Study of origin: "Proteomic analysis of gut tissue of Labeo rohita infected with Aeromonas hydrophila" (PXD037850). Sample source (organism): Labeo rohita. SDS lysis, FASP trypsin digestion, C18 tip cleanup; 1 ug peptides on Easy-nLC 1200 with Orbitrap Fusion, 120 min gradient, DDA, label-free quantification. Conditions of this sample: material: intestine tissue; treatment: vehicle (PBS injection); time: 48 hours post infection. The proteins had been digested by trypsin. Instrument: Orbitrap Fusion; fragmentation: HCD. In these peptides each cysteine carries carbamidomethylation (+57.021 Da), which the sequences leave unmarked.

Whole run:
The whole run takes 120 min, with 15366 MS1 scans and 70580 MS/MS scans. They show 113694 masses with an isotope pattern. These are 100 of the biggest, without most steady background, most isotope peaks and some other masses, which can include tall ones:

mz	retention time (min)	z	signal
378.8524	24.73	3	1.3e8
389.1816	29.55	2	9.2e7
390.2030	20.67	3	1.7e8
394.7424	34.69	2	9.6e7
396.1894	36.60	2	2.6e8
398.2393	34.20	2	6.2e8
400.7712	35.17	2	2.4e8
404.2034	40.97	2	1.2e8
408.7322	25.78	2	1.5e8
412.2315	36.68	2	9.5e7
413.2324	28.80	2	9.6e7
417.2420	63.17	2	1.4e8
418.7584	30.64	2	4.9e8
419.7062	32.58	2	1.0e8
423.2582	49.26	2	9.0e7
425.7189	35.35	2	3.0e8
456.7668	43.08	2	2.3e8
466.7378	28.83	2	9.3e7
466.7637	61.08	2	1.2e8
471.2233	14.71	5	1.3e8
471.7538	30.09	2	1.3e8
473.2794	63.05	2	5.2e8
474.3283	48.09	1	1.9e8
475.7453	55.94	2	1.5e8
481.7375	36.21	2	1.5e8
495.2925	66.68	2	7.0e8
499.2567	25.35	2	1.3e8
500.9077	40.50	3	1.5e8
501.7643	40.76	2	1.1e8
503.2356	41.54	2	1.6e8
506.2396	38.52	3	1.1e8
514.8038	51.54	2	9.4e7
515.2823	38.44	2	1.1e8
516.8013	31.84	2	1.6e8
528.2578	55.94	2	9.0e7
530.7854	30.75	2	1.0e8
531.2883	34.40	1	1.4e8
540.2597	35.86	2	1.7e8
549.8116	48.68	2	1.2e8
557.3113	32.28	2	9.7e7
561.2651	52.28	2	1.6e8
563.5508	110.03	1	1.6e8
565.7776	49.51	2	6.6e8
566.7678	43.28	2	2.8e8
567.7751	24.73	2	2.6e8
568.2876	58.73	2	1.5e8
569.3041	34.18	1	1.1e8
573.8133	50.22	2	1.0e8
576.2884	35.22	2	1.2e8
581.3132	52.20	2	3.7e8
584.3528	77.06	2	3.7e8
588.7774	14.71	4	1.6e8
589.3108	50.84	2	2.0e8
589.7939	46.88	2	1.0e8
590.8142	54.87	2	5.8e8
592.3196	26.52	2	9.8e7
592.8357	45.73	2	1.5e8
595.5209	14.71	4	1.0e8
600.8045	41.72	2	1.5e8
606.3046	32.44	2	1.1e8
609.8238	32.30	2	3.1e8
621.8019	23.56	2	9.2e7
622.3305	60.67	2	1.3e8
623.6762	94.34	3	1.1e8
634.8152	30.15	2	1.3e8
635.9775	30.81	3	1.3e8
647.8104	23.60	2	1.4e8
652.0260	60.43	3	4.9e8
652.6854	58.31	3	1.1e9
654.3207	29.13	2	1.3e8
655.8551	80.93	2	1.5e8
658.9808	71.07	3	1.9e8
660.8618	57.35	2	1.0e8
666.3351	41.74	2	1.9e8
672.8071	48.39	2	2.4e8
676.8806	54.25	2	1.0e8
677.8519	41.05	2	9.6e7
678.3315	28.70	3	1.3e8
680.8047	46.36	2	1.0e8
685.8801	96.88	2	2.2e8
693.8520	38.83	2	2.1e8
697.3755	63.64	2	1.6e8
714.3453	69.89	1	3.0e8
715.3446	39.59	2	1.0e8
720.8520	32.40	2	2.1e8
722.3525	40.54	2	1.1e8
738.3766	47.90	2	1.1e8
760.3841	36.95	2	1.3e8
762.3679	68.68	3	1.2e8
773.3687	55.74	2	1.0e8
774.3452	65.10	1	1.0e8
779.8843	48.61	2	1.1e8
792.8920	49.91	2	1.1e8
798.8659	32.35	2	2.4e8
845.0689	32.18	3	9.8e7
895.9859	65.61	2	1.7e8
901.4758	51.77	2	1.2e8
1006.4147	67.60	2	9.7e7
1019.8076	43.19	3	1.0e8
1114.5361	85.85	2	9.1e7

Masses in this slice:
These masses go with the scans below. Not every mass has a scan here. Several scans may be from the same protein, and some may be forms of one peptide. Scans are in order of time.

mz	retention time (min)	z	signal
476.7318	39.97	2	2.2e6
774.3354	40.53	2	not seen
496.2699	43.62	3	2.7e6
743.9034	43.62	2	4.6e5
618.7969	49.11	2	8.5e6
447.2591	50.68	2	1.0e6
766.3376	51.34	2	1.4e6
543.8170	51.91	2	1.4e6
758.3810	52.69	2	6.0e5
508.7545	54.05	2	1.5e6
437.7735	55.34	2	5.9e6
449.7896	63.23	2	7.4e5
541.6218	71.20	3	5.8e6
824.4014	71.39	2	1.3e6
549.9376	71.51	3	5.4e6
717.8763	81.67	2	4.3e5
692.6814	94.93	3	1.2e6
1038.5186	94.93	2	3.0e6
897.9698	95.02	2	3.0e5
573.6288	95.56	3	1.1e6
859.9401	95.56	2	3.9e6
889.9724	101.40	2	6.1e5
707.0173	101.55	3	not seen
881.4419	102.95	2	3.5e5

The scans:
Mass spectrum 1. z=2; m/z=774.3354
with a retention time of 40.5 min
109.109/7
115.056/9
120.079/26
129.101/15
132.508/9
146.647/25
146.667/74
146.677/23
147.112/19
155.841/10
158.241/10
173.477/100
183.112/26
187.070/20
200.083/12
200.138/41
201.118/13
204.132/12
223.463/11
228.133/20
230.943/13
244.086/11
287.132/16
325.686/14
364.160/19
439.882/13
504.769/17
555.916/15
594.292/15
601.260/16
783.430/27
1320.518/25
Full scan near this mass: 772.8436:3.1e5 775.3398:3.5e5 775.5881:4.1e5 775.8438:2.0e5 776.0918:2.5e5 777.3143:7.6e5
Peak assignments:
y1	147.112
y2	204.132
y3	364.160
y10	1320.518
b2	228.133
y1-H2O	129.101
b5-NH3	601.260
a2	200.138
imm F	120.079
Candidate peptides:
* QVFNEYQQM[+15.9949]CGK, high, 90%
From: Annexin (H4Q32_016257, A0ABQ8M5R4)

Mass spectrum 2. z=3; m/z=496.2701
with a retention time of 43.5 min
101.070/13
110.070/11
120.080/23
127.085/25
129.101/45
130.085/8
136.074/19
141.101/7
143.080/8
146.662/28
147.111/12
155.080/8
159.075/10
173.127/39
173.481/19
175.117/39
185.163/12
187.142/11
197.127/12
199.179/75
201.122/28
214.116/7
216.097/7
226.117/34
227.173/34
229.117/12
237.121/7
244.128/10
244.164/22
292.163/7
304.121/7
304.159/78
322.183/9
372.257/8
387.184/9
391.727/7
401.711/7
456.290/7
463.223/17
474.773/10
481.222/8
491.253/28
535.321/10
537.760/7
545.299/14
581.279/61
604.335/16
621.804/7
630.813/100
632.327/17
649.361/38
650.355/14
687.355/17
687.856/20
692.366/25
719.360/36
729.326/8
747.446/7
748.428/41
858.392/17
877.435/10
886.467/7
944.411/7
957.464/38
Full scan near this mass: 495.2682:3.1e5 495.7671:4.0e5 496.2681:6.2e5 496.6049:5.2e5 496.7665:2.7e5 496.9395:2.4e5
Peak assignments:
y1	175.117
y2	304.159
y8²⁺	481.222
y9²⁺	537.760
y10²⁺	581.279
y11²⁺	630.813
y12²⁺	687.355
b2	227.173
y6-NH3	729.326
y8-NH3	944.411
y11-H2O²⁺	621.804
a2	199.179
imm Q	101.070
y12²⁺ iso1	687.856
Candidate peptides:
* LLVSLSQGNRDER, very high, 99%
From: Annexin (H4Q32_016257, A0ABQ8M5R4)

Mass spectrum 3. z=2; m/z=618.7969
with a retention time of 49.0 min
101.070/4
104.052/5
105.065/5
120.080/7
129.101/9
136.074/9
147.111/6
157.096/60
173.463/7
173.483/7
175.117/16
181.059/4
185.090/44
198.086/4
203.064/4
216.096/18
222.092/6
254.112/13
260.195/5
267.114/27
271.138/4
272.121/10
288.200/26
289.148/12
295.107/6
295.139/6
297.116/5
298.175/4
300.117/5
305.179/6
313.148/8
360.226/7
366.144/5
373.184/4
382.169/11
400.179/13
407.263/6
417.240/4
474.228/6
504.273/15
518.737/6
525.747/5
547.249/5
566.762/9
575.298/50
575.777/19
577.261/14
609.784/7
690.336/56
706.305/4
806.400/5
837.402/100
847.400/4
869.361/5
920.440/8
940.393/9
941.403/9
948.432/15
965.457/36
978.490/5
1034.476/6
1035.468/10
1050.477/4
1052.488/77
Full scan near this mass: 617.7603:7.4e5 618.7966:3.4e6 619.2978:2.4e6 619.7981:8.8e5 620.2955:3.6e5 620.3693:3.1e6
Peak assignments:
y1	175.117
y2	288.200
y3	417.240
y4	504.273
y6	690.336
y7	837.402
y8	965.457
y9	1052.488
b2	185.090
b3	272.121
b4	400.179
b5	547.249
y8-NH3	948.432
y8-H2O²⁺	474.228
y9-H2O	1034.476
y9-NH3	1035.468
y10-NH3²⁺	566.762
b3-H2O	254.112
b4-H2O	382.169
a2	157.096
parent-H2O²⁺	609.784
int. SQ-H2O	198.086
int. SQ	216.096
int. PSQ-H2O	295.139
int. PSQ	313.148
imm Q	101.070
imm F	120.080
Candidate peptides:
* SPSQFDASELR, very high, 99%
From: Annexin (H4Q32_016257, A0ABQ8M5R4)
Likely co-fragmented peptide: MYAYEPSDMK, charge 2, m/z 617.76; its peaks: y1 147.111, b2 295.107, b3 366.144, y5 577.261, y6 706.305, y7 869.361, y8 940.393

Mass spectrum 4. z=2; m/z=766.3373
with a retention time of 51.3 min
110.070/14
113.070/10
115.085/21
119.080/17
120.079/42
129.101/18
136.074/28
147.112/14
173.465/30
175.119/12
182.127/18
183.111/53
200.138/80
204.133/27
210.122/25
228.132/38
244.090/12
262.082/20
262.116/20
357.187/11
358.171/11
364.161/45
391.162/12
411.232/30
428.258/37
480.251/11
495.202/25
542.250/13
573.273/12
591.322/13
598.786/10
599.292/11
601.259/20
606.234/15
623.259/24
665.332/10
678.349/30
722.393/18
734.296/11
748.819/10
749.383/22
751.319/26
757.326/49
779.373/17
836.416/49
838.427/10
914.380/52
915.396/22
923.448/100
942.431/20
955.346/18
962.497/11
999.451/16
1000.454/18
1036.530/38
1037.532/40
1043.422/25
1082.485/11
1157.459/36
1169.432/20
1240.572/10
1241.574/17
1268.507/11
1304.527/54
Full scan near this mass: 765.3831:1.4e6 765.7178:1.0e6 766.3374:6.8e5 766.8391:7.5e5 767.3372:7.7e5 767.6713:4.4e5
Against scan 1, this peptide measures about 16.00 Da lighter. The peaks in common include scan 1's b2, y1, y2 and y3. Shifted by that mass: scan 1's y10 to 1304.527.
Peak assignments:
y1	147.112
y2	204.133
y3	364.161
y4	495.202
y5	623.259
y6	751.319
y7	914.380
y8	1043.422
y9	1157.459
y10	1304.527
b2	228.132
y1-H2O	129.101
y5-NH3	606.234
y6-NH3	734.296
b2-H2O	210.122
b3-H2O	357.187
b3-NH3	358.171
b5-NH3	601.259
a2	200.138
parent-H2O²⁺	757.326
int. NE	244.090
int. FN	262.116
imm F	120.079
imm Y	136.074
Candidate peptides:
* QVFNEYQQMCGK, very high, 99%
From: Annexin (H4Q32_016257, A0ABQ8M5R4)

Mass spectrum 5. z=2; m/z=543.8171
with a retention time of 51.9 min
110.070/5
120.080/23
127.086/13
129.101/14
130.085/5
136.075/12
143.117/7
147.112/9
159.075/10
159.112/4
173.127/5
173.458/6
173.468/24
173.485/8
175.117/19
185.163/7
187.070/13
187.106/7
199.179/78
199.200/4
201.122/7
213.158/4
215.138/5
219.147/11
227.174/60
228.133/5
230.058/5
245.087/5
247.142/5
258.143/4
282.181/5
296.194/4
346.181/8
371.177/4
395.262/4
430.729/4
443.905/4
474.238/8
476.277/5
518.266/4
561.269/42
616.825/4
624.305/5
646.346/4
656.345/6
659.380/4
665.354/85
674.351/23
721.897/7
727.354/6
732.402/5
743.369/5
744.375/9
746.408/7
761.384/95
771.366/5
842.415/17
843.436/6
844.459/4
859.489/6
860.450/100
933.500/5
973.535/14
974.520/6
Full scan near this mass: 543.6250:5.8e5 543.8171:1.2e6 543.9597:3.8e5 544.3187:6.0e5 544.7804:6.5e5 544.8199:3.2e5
Against scan 2, the neutral mass is about 400.17 Da lighter. Recurring here: scan 2's b2 and y1. Shifted by that mass, divided by the ion's charge: scan 2's y11²⁺ to 430.729 (y8²⁺ here).
Peak assignments:
y1	175.117
y3	346.181
y4	474.238
y5	561.269
y6	674.351
y7	761.384
y8	860.450
y8²⁺	430.729
y9	973.535
b2	227.174
y6-H2O	656.345
y7-H2O	743.369
b4-H2O	395.262
a2	199.179
int. VS-CO	159.112
int. SL-CO	173.127
int. LV-CO	185.163
int. VS	187.106
int. SL	201.122
int. LV	213.158
Candidate peptides:
* LLVSLSQGNR, very high, 99%
From: Annexin (H4Q32_016257, A0ABQ8M5R4)

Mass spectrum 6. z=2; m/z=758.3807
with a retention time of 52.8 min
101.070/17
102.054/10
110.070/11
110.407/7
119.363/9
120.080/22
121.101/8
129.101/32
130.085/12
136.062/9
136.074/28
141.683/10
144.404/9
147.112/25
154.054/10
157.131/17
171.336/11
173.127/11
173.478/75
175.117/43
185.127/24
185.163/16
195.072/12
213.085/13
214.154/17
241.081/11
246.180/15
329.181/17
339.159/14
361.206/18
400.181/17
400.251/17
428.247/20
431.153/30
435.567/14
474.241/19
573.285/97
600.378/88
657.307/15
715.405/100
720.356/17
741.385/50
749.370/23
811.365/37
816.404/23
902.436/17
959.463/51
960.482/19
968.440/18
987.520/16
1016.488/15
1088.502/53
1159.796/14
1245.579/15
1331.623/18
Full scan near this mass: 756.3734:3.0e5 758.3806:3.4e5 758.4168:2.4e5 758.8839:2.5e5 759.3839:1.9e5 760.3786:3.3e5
Peak assignments:
y1	147.112
y2	246.180
y3	361.206
y5	573.285
y8	902.436
y9	959.463
y10	1088.502
y13	1331.623
b2	185.127
b4	329.181
b5	428.247
y1-H2O	129.101
y1-NH3	130.085
y13-H2O²⁺	657.307
a2	157.131
a5	400.251
parent-H2O²⁺	749.370
imm E	102.054
Candidate peptides:
* LASGVEGSEIPDDVK, very high, 99%
From: a variant or close relative of non-specific serine/threonine protein kinase (H4Q32_004041, A0ABQ8MXF5)

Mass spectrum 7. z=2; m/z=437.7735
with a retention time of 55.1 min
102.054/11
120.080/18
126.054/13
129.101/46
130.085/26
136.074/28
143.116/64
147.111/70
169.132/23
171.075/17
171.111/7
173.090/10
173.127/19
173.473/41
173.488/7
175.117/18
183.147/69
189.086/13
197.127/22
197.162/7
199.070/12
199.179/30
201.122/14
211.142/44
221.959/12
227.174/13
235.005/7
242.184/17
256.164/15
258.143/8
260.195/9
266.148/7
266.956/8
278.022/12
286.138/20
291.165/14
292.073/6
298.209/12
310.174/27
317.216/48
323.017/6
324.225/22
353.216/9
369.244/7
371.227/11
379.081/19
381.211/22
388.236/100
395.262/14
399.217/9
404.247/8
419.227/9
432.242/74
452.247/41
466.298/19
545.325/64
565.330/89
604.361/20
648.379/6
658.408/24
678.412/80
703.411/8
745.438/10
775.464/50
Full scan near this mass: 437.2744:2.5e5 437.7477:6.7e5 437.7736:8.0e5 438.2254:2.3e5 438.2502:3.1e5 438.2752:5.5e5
Peak assignments:
y1	147.111
y2	310.174
y3	381.211
y4	452.247
y5	565.330
y6	678.412
y7	775.464
y7²⁺	388.236
b2	197.127
y1-H2O	129.101
y1-NH3	130.085
a2	169.132
int. LAA	256.164
int. LLA	298.209
int. PLL	324.225
int. LLAA	369.244
int. PLLA	395.262
int. LAAY	419.227
int. PLLAA	466.298
imm Y	136.074
Candidate peptides:
* VPLLAAYK, very high, 99%
From: Annexin (H4Q32_016257, A0ABQ8M5R4)
Likely co-fragmented peptide: ESLIDGIK, charge 2, m/z 437.75; its peaks: y2 260.195, y3 317.216, y4 432.242, y5 545.325, y6 658.408, y7 745.438

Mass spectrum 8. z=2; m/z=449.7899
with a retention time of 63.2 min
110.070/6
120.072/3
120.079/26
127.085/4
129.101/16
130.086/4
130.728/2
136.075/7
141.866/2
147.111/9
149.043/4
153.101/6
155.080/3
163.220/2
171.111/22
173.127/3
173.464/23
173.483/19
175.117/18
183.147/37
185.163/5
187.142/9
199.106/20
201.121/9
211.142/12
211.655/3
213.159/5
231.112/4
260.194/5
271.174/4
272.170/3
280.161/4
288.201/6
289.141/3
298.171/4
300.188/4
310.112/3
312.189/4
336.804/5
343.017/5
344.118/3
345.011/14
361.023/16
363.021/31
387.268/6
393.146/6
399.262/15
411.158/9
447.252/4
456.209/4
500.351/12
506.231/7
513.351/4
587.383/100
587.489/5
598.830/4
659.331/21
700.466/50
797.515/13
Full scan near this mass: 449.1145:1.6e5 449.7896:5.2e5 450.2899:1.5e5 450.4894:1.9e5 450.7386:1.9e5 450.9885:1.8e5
Peak assignments:
y1	175.117
y2	288.201
y3	387.268
y4	500.351
y5	587.383
y6	700.466
y7	797.515
y7²⁺	399.262
b2	199.106
b3	312.189
y2-NH3	271.174
a2	171.111
int. IS-CO	173.127
int. PI-CO	183.147
int. LV-CO	185.163
int. IS	201.121
int. PI	211.142
int. LV	213.159
int. PIS-H2O	280.161
int. PIS	298.171
int. SLV	300.188
Candidate peptides:
* TPISLVLR, very high, 99%
From: non-specific serine/threonine protein kinase (H4Q32_004041, A0ABQ8MXF5)

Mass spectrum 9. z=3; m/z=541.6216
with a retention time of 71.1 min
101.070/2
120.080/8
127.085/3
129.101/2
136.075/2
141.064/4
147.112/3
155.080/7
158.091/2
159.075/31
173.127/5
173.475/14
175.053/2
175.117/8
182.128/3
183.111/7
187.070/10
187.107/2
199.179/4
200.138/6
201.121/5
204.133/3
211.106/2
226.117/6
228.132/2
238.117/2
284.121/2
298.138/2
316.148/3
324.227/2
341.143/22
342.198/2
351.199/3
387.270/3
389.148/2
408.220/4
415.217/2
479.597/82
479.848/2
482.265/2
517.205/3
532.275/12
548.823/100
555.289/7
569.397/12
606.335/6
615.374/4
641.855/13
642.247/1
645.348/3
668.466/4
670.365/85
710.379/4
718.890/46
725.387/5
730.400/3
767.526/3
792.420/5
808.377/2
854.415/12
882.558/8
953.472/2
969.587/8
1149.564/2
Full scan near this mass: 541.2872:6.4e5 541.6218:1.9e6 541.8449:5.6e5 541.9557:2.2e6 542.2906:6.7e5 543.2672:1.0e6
Peak assignments:
y1	175.117
y3	387.270
y5	615.374
y6	730.400
y9²⁺	548.823
y10²⁺	606.335
y11²⁺	641.855
y12²⁺	670.365
y13²⁺	718.890
y13³⁺	479.597
b2	187.070
b3	284.121
b4	341.143
y1-NH3	158.091
y13-NH3²⁺	710.379
a2	159.075
int. PG-CO	127.085
int. PG	155.080
int. APG	226.117
int. EVL	342.198
int. DPLR	482.265
Candidate peptides:
* DAPGADPLRDVEVLR, very high, 99%
From: Annexin (H4Q32_016257, A0ABQ8M5R4)
Likely co-fragmented peptide: QMEQVSQFLNAAEK, charge 3, m/z 541.60; its peaks: y1 147.112, b3 389.148, b4 517.205, y6 645.348, y7 792.420

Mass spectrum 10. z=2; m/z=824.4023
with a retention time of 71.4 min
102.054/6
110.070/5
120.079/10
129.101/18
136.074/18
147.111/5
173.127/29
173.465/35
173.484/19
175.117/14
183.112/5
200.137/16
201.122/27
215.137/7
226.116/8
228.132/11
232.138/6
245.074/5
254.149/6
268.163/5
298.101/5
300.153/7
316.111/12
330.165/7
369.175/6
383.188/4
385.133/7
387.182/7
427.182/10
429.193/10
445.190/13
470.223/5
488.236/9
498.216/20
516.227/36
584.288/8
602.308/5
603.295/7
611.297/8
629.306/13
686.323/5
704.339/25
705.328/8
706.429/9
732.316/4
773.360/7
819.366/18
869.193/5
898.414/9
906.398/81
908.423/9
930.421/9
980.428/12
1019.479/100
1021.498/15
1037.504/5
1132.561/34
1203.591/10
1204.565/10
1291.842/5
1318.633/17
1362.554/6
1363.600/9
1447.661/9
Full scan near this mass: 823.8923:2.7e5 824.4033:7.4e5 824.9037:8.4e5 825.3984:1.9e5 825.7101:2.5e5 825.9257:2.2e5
Peak assignments:
y1	175.117
y5	603.295
y6	704.339
y7	819.366
y8	906.398
y9	1019.479
y10	1132.561
y11	1203.591
y11²⁺	602.308
y12	1318.633
y13	1447.661
b2	201.122
b3	330.165
b4	445.190
b5	516.227
b6	629.306
y6-H2O	686.323
b2-H2O	183.112
b4-H2O	427.182
b5-H2O	498.216
b6-H2O	611.297
a2	173.127
int. ED	245.074
int. EDA-H2O	298.101
int. DAI	300.153
int. EDA	316.111
int. LEDA	429.193
imm E	102.054
imm H	110.070
imm F	120.079
Candidate peptides:
* SLEDAIISDTSGHFR, very high, 99%
From: Annexin (H4Q32_016257, A0ABQ8M5R4)

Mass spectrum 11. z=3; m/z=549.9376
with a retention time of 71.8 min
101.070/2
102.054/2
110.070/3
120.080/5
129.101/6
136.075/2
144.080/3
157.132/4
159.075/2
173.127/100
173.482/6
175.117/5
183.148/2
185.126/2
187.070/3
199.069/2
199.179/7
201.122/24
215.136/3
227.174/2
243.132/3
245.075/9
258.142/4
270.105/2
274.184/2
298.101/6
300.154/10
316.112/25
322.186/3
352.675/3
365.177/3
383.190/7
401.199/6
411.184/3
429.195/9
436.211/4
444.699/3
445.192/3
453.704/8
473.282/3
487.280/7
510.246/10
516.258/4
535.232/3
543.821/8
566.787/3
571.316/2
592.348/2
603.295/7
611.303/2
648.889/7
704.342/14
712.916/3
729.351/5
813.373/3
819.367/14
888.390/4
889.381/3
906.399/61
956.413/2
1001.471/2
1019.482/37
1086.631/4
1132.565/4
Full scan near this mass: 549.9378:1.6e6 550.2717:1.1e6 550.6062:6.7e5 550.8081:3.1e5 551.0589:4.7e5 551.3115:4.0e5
The same neutral mass as scan 10, at another charge and at about the same time. The peaks in common include scan 10's b4, y1, y5, y6, y7, y8, y9 and y10.
Peak assignments:
y1	175.117
y2	322.186
y5	603.295
y6	704.342
y6²⁺	352.675
y7	819.367
y8	906.399
y8²⁺	453.704
y9	1019.482
y9²⁺	510.246
y10	1132.565
y10²⁺	566.787
b2	201.122
b4	445.192
y8-H2O	888.390
y8-NH3	889.381
y8-H2O²⁺	444.699
y9-H2O	1001.471
b6-H2O	611.303
a2	173.127
int. AI-CO	157.132
int. DA-CO	159.075
int. AI	185.126
int. DA	187.070
int. II-CO	199.179
int. LE-CO	215.136
int. II	227.174
int. LE	243.132
int. ED	245.075
int. EDA-H2O	298.101
int. DAI	300.154
int. EDA	316.112
int. LEDA	429.195
imm E	102.054
imm H	110.070
imm F	120.080
Candidate peptides:
* SLEDAIISDTSGHFR, very high, 99%
From: Annexin (H4Q32_016257, A0ABQ8M5R4)

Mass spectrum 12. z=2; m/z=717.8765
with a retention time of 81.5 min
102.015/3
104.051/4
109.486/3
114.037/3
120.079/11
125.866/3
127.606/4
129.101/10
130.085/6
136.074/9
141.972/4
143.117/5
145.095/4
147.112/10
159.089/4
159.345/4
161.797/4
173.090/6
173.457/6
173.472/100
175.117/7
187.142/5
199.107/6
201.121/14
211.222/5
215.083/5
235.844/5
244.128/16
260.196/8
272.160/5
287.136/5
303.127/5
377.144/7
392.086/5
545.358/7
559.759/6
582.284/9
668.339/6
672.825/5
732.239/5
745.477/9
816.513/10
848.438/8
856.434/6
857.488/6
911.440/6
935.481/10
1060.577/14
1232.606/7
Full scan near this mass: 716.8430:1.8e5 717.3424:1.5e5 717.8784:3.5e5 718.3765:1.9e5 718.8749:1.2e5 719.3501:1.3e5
Peak assignments:
y1	147.112
y2	260.196
y5	545.358
y7	745.477
y8	816.513
y10	1060.577
b3	244.128
y1-H2O	129.101
y1-NH3	130.085
int. ASI	272.160
imm M	104.051
Candidate peptides:
* SGVMDEASIATILK, very high, 99%
From: non-specific serine/threonine protein kinase (H4Q32_004041, A0ABQ8MXF5)

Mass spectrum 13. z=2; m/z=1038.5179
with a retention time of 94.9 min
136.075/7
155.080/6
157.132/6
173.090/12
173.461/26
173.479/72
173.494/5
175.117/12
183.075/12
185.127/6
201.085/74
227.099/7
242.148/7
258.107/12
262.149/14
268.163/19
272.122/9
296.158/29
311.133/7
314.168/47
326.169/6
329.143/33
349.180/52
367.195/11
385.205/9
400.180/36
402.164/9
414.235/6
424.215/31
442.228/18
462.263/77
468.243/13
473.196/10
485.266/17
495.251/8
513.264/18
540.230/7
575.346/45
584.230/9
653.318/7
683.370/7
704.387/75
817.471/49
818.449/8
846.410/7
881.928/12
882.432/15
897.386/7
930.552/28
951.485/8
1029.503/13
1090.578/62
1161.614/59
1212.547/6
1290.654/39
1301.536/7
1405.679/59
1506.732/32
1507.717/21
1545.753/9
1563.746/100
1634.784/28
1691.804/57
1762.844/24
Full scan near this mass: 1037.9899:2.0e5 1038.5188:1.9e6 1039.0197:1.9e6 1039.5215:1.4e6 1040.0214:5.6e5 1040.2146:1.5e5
Peak assignments:
y1	175.117
y2	262.149
y3	349.180
y4	462.263
y5	575.346
y6	704.387
y7	817.471
y8	930.552
y9	1090.578
y10	1161.614
y11	1290.654
y12	1405.679
y13	1506.732
y14	1563.746
y15	1634.784
y16	1691.804
y16²⁺	846.410
y17	1762.844
y17²⁺	881.928
b2	201.085
b3	314.168
b4	385.205
b5	442.228
b6	513.264
y14-H2O	1545.753
b2-H2O	183.075
b3-H2O	296.158
b4-H2O	367.195
b5-H2O	424.215
b6-H2O	495.251
b8-H2O	653.318
b10-H2O	897.386
a2	173.090
a6	485.266
parent-H2O²⁺	1029.503
int. AI-CO	157.132
int. AI	185.127
int. IAG	242.148
y17²⁺ iso1	882.432
Candidate peptides:
* EAIAGAGTDEACLIEILSSR, very high, 99%
From: Annexin (H4Q32_016257, A0ABQ8M5R4)

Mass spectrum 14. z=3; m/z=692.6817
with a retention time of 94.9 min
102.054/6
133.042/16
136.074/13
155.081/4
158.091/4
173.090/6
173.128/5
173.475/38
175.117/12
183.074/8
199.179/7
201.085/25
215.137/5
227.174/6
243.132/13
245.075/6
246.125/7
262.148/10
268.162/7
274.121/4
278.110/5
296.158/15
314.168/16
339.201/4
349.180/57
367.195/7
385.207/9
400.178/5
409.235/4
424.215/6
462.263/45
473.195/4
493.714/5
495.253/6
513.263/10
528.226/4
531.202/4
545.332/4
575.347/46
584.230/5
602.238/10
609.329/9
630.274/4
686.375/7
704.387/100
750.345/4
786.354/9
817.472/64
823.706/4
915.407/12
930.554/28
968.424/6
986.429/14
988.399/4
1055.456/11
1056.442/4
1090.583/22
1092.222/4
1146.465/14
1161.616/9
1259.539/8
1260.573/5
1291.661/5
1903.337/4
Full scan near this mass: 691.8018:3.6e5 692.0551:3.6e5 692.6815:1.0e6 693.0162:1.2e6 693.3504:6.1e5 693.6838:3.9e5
Same neutral mass as scan 13, in a different charge state and at about the same time. Shared peaks include scan 13's y3, y4, y5, y6, y7, y8, y9 and y10.
Peak assignments:
y1	175.117
y2	262.148
y3	349.180
y4	462.263
y5	575.347
y6	704.387
y7	817.472
y7²⁺	409.235
y8	930.554
y9	1090.583
y10	1161.616
b2	201.085
b3	314.168
b4	385.207
b6	513.263
b9	786.354
b11	986.429
b12	1146.465
b13	1259.539
y1-NH3	158.091
y6-H2O	686.375
b2-H2O	183.074
b3-H2O	296.158
b4-H2O	367.195
b5-H2O	424.215
b6-H2O	495.253
b11-H2O	968.424
a1	102.054
a2	173.090
int. LI-CO	199.179
int. IE-CO	215.137
int. LI	227.174
int. IE	243.132
int. DE	245.075
int. CL-CO	246.125
int. CL	274.121
imm C(cam)	133.042
Candidate peptides:
* EAIAGAGTDEACLIEILSSR, very high, 99%
From: Annexin (H4Q32_016257, A0ABQ8M5R4)

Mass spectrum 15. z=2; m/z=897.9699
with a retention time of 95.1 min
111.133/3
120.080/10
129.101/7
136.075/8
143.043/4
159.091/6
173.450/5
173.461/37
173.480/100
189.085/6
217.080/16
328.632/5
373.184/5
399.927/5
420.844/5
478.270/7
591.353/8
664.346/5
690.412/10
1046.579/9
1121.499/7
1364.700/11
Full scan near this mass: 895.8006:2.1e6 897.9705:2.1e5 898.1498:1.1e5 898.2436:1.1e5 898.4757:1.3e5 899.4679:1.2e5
Peak assignments:
y4	478.270
y5	591.353
y6	690.412
y9	1046.579
y12	1364.700
b2	217.080
y1-H2O	129.101
a2	189.085
imm F	120.080
Candidate peptides:
* SELTGNFENLVLAM[+15.9949]LK, high, 90%
From: Annexin (H4Q32_016257, A0ABQ8M5R4)

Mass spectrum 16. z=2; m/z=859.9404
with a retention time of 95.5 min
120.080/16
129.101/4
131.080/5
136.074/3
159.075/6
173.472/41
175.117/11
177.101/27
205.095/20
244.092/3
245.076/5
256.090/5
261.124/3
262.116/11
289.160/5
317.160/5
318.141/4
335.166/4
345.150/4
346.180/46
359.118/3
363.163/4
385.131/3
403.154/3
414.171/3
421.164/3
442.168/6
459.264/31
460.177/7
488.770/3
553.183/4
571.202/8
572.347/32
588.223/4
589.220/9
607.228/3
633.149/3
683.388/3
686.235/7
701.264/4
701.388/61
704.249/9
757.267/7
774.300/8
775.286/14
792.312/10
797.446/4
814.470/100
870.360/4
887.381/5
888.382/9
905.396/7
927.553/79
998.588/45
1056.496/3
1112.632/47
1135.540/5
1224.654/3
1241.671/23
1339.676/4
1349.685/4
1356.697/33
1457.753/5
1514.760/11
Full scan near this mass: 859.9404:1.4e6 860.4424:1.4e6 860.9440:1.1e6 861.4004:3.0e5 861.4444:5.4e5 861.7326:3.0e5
Peak assignments:
y1	175.117
y2	289.160
y3	346.180
y4	459.264
y5	572.347
y6	701.388
y7	814.470
y8	927.553
y9	998.588
y10	1112.632
y11	1241.671
y12	1356.697
y13	1457.753
y14	1514.760
b2	205.095
b3	262.116
b4	363.163
b6	607.228
b8	792.312
b9	905.396
y7-NH3	797.446
y11-NH3	1224.654
y12-NH3	1339.676
b4-H2O	345.150
b5-H2O	460.177
b6-H2O	589.220
b7-NH3	704.249
b8-H2O	774.300
b8-NH3	775.286
b9-H2O	887.381
a2	177.101
a4	335.166
int. GT-CO	131.080
int. GT	159.075
int. EN	244.092
int. DE	245.076
int. DEN	359.118
int. FGTD	421.164
imm F	120.080
Candidate peptides:
* GFGTDENAIIELLGNR, very high, 99%
From: Annexin (H4Q32_016257, A0ABQ8M5R4)

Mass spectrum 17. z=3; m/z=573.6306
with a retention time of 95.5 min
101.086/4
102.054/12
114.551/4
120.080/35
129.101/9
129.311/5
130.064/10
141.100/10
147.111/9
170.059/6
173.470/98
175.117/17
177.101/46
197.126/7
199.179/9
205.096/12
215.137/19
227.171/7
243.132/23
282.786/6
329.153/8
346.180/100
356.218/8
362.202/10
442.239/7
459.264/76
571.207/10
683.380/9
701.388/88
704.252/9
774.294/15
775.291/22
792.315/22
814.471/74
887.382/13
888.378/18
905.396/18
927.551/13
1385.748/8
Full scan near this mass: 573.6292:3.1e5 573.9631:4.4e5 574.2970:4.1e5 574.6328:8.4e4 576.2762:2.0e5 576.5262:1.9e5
Same neutral mass as scan 16, at another charge and at about the same time. Shared peaks include that scan's b8, b9, y1, y3, y4, y6, y7 and y8.
Peak assignments:
y1	175.117
y3	346.180
y4	459.264
y6	701.388
y7	814.471
y8	927.551
b2	205.096
b8	792.315
b9	905.396
y3-NH3	329.153
y4-NH3	442.239
y6-H2O	683.380
b7-NH3	704.252
b8-H2O	774.294
b8-NH3	775.291
b9-H2O	887.382
b9-NH3	888.378
a2	177.101
int. IE-CO	215.137
int. IE	243.132
int. IIE	356.218
imm E	102.054
imm F	120.080
Candidate peptides:
* GFGTDENAIIELLGNR, high, 90%
From: Annexin (H4Q32_016257, A0ABQ8M5R4)

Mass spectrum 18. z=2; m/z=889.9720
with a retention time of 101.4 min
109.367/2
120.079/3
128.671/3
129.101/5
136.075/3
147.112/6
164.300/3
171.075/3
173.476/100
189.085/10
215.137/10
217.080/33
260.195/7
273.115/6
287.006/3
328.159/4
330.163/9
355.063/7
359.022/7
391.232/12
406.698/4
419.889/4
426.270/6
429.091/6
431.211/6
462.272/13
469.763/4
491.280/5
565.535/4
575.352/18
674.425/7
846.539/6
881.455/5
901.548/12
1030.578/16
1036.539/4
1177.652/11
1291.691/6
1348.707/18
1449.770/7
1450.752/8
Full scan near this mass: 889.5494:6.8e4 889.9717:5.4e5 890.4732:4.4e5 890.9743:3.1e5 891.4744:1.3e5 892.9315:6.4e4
Against scan 15, this peptide measures about 16.00 Da lighter. Shared peaks include scan 15's b2. Shifted by that mass: scan 15's y4 to 462.272, y5 to 575.352, y6 to 674.425, y9 to 1030.578, y12 to 1348.707.
Peak assignments:
y1	147.112
y2	260.195
y3	391.232
y4	462.272
y5	575.352
y6	674.425
y8	901.548
y9	1030.578
y10	1177.652
y11	1291.691
y12	1348.707
y13	1449.770
b2	217.080
b3	330.163
b4	431.211
y1-H2O	129.101
a2	189.085
parent-NH3²⁺	881.455
int. LT	215.137
int. TGN	273.115
imm F	120.079
Candidate peptides:
* SELTGNFENLVLAMLK, very high, 99%
From: Annexin (H4Q32_016257, A0ABQ8M5R4)

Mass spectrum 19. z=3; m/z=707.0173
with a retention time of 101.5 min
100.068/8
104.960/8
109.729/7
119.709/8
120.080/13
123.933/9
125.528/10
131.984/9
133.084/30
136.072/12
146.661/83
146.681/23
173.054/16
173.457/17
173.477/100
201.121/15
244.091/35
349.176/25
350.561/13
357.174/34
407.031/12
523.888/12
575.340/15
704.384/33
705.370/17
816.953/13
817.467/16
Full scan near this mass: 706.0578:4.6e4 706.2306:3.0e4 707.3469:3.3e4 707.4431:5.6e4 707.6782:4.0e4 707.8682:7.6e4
Peak assignments:
y3	349.176
y5	575.340
y6	704.384
y7	817.467
b1	173.054
b2	244.091
b3	357.174
Candidate peptides:
* [+43.0058]-EAIAGAGTDEACLIEILSSR, low, 40%
From: Annexin (H4Q32_016257, A0ABQ8M5R4), if the peptide is right

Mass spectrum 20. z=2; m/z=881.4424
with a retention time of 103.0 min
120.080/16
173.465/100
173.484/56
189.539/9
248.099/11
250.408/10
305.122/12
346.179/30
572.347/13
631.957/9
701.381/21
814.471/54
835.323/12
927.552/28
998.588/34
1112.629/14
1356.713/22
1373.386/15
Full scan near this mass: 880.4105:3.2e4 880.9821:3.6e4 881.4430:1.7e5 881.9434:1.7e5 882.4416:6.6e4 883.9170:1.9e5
Compared with scan 17, the neutral mass is about 43.00 Da heavier. Shared peaks include scan 17's y3, y6, y7 and y8. Moved by the same mass: that scan's b2 to 248.099, b8 to 835.323.
Peak assignments:
y3	346.179
y5	572.347
y6	701.381
y7	814.471
y8	927.552
y9	998.588
y10	1112.629
y12	1356.713
b2	248.099
b3	305.122
b8	835.323
imm F	120.080
Candidate peptides:
* [+43.0058]-GFGTDENAIIELLGNR, high, 85%
From: Annexin (H4Q32_016257, A0ABQ8M5R4)

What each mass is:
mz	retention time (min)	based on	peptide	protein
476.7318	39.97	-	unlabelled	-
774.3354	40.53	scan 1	QVFNEYQQM[+15.9949]CGK	Annexin (A0ABQ8M5R4)
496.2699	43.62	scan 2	LLVSLSQGNRDER	Annexin (A0ABQ8M5R4)
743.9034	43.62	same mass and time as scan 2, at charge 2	LLVSLSQGNRDER	Annexin (A0ABQ8M5R4)
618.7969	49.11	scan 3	SPSQFDASELR	Annexin (A0ABQ8M5R4)
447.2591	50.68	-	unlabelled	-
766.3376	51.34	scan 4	QVFNEYQQMCGK	Annexin (A0ABQ8M5R4)
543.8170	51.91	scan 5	LLVSLSQGNR	Annexin (A0ABQ8M5R4)
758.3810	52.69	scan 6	LASGVEGSEIPDDVK	a variant or close relative of non-specific serine/threonine protein kinase (A0ABQ8MXF5)
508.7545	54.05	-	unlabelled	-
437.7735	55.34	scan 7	VPLLAAYK	Annexin (A0ABQ8M5R4)
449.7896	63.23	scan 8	TPISLVLR	non-specific serine/threonine protein kinase (A0ABQ8MXF5)
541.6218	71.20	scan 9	DAPGADPLRDVEVLR	Annexin (A0ABQ8M5R4)
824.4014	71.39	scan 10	SLEDAIISDTSGHFR	Annexin (A0ABQ8M5R4)
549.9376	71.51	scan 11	SLEDAIISDTSGHFR	Annexin (A0ABQ8M5R4)
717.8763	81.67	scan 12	SGVMDEASIATILK	non-specific serine/threonine protein kinase (A0ABQ8MXF5)
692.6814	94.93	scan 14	EAIAGAGTDEACLIEILSSR	Annexin (A0ABQ8M5R4)
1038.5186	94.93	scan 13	EAIAGAGTDEACLIEILSSR	Annexin (A0ABQ8M5R4)
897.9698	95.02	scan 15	SELTGNFENLVLAM[+15.9949]LK	Annexin (A0ABQ8M5R4)
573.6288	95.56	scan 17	GFGTDENAIIELLGNR	Annexin (A0ABQ8M5R4)
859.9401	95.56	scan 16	GFGTDENAIIELLGNR	Annexin (A0ABQ8M5R4)
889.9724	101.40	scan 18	SELTGNFENLVLAMLK	Annexin (A0ABQ8M5R4)
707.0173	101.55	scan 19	[+43.0058]-EAIAGAGTDEACLIEILSSR (only a guess)	Annexin (A0ABQ8M5R4), if the peptide is right
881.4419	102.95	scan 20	[+43.0058]-GFGTDENAIIELLGNR	Annexin (A0ABQ8M5R4)

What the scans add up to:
- Scans 1, 2, 3, 4, 5, 7, 9, 10, 11, 13, 14, 15, 16, 17, 18 and 20: 10 peptides of Annexin (H4Q32_016257, A0ABQ8M5R4). These scans cover residues 204-218, 223-238, 244-251, 264-310, 329-343, 345-357 and 401-412 of its 513 residues. Scan 19 may belong here too.
- Scans 6, 8 and 12: 3 peptides of non-specific serine/threonine protein kinase (H4Q32_004041, A0ABQ8MXF5) or of its close relatives.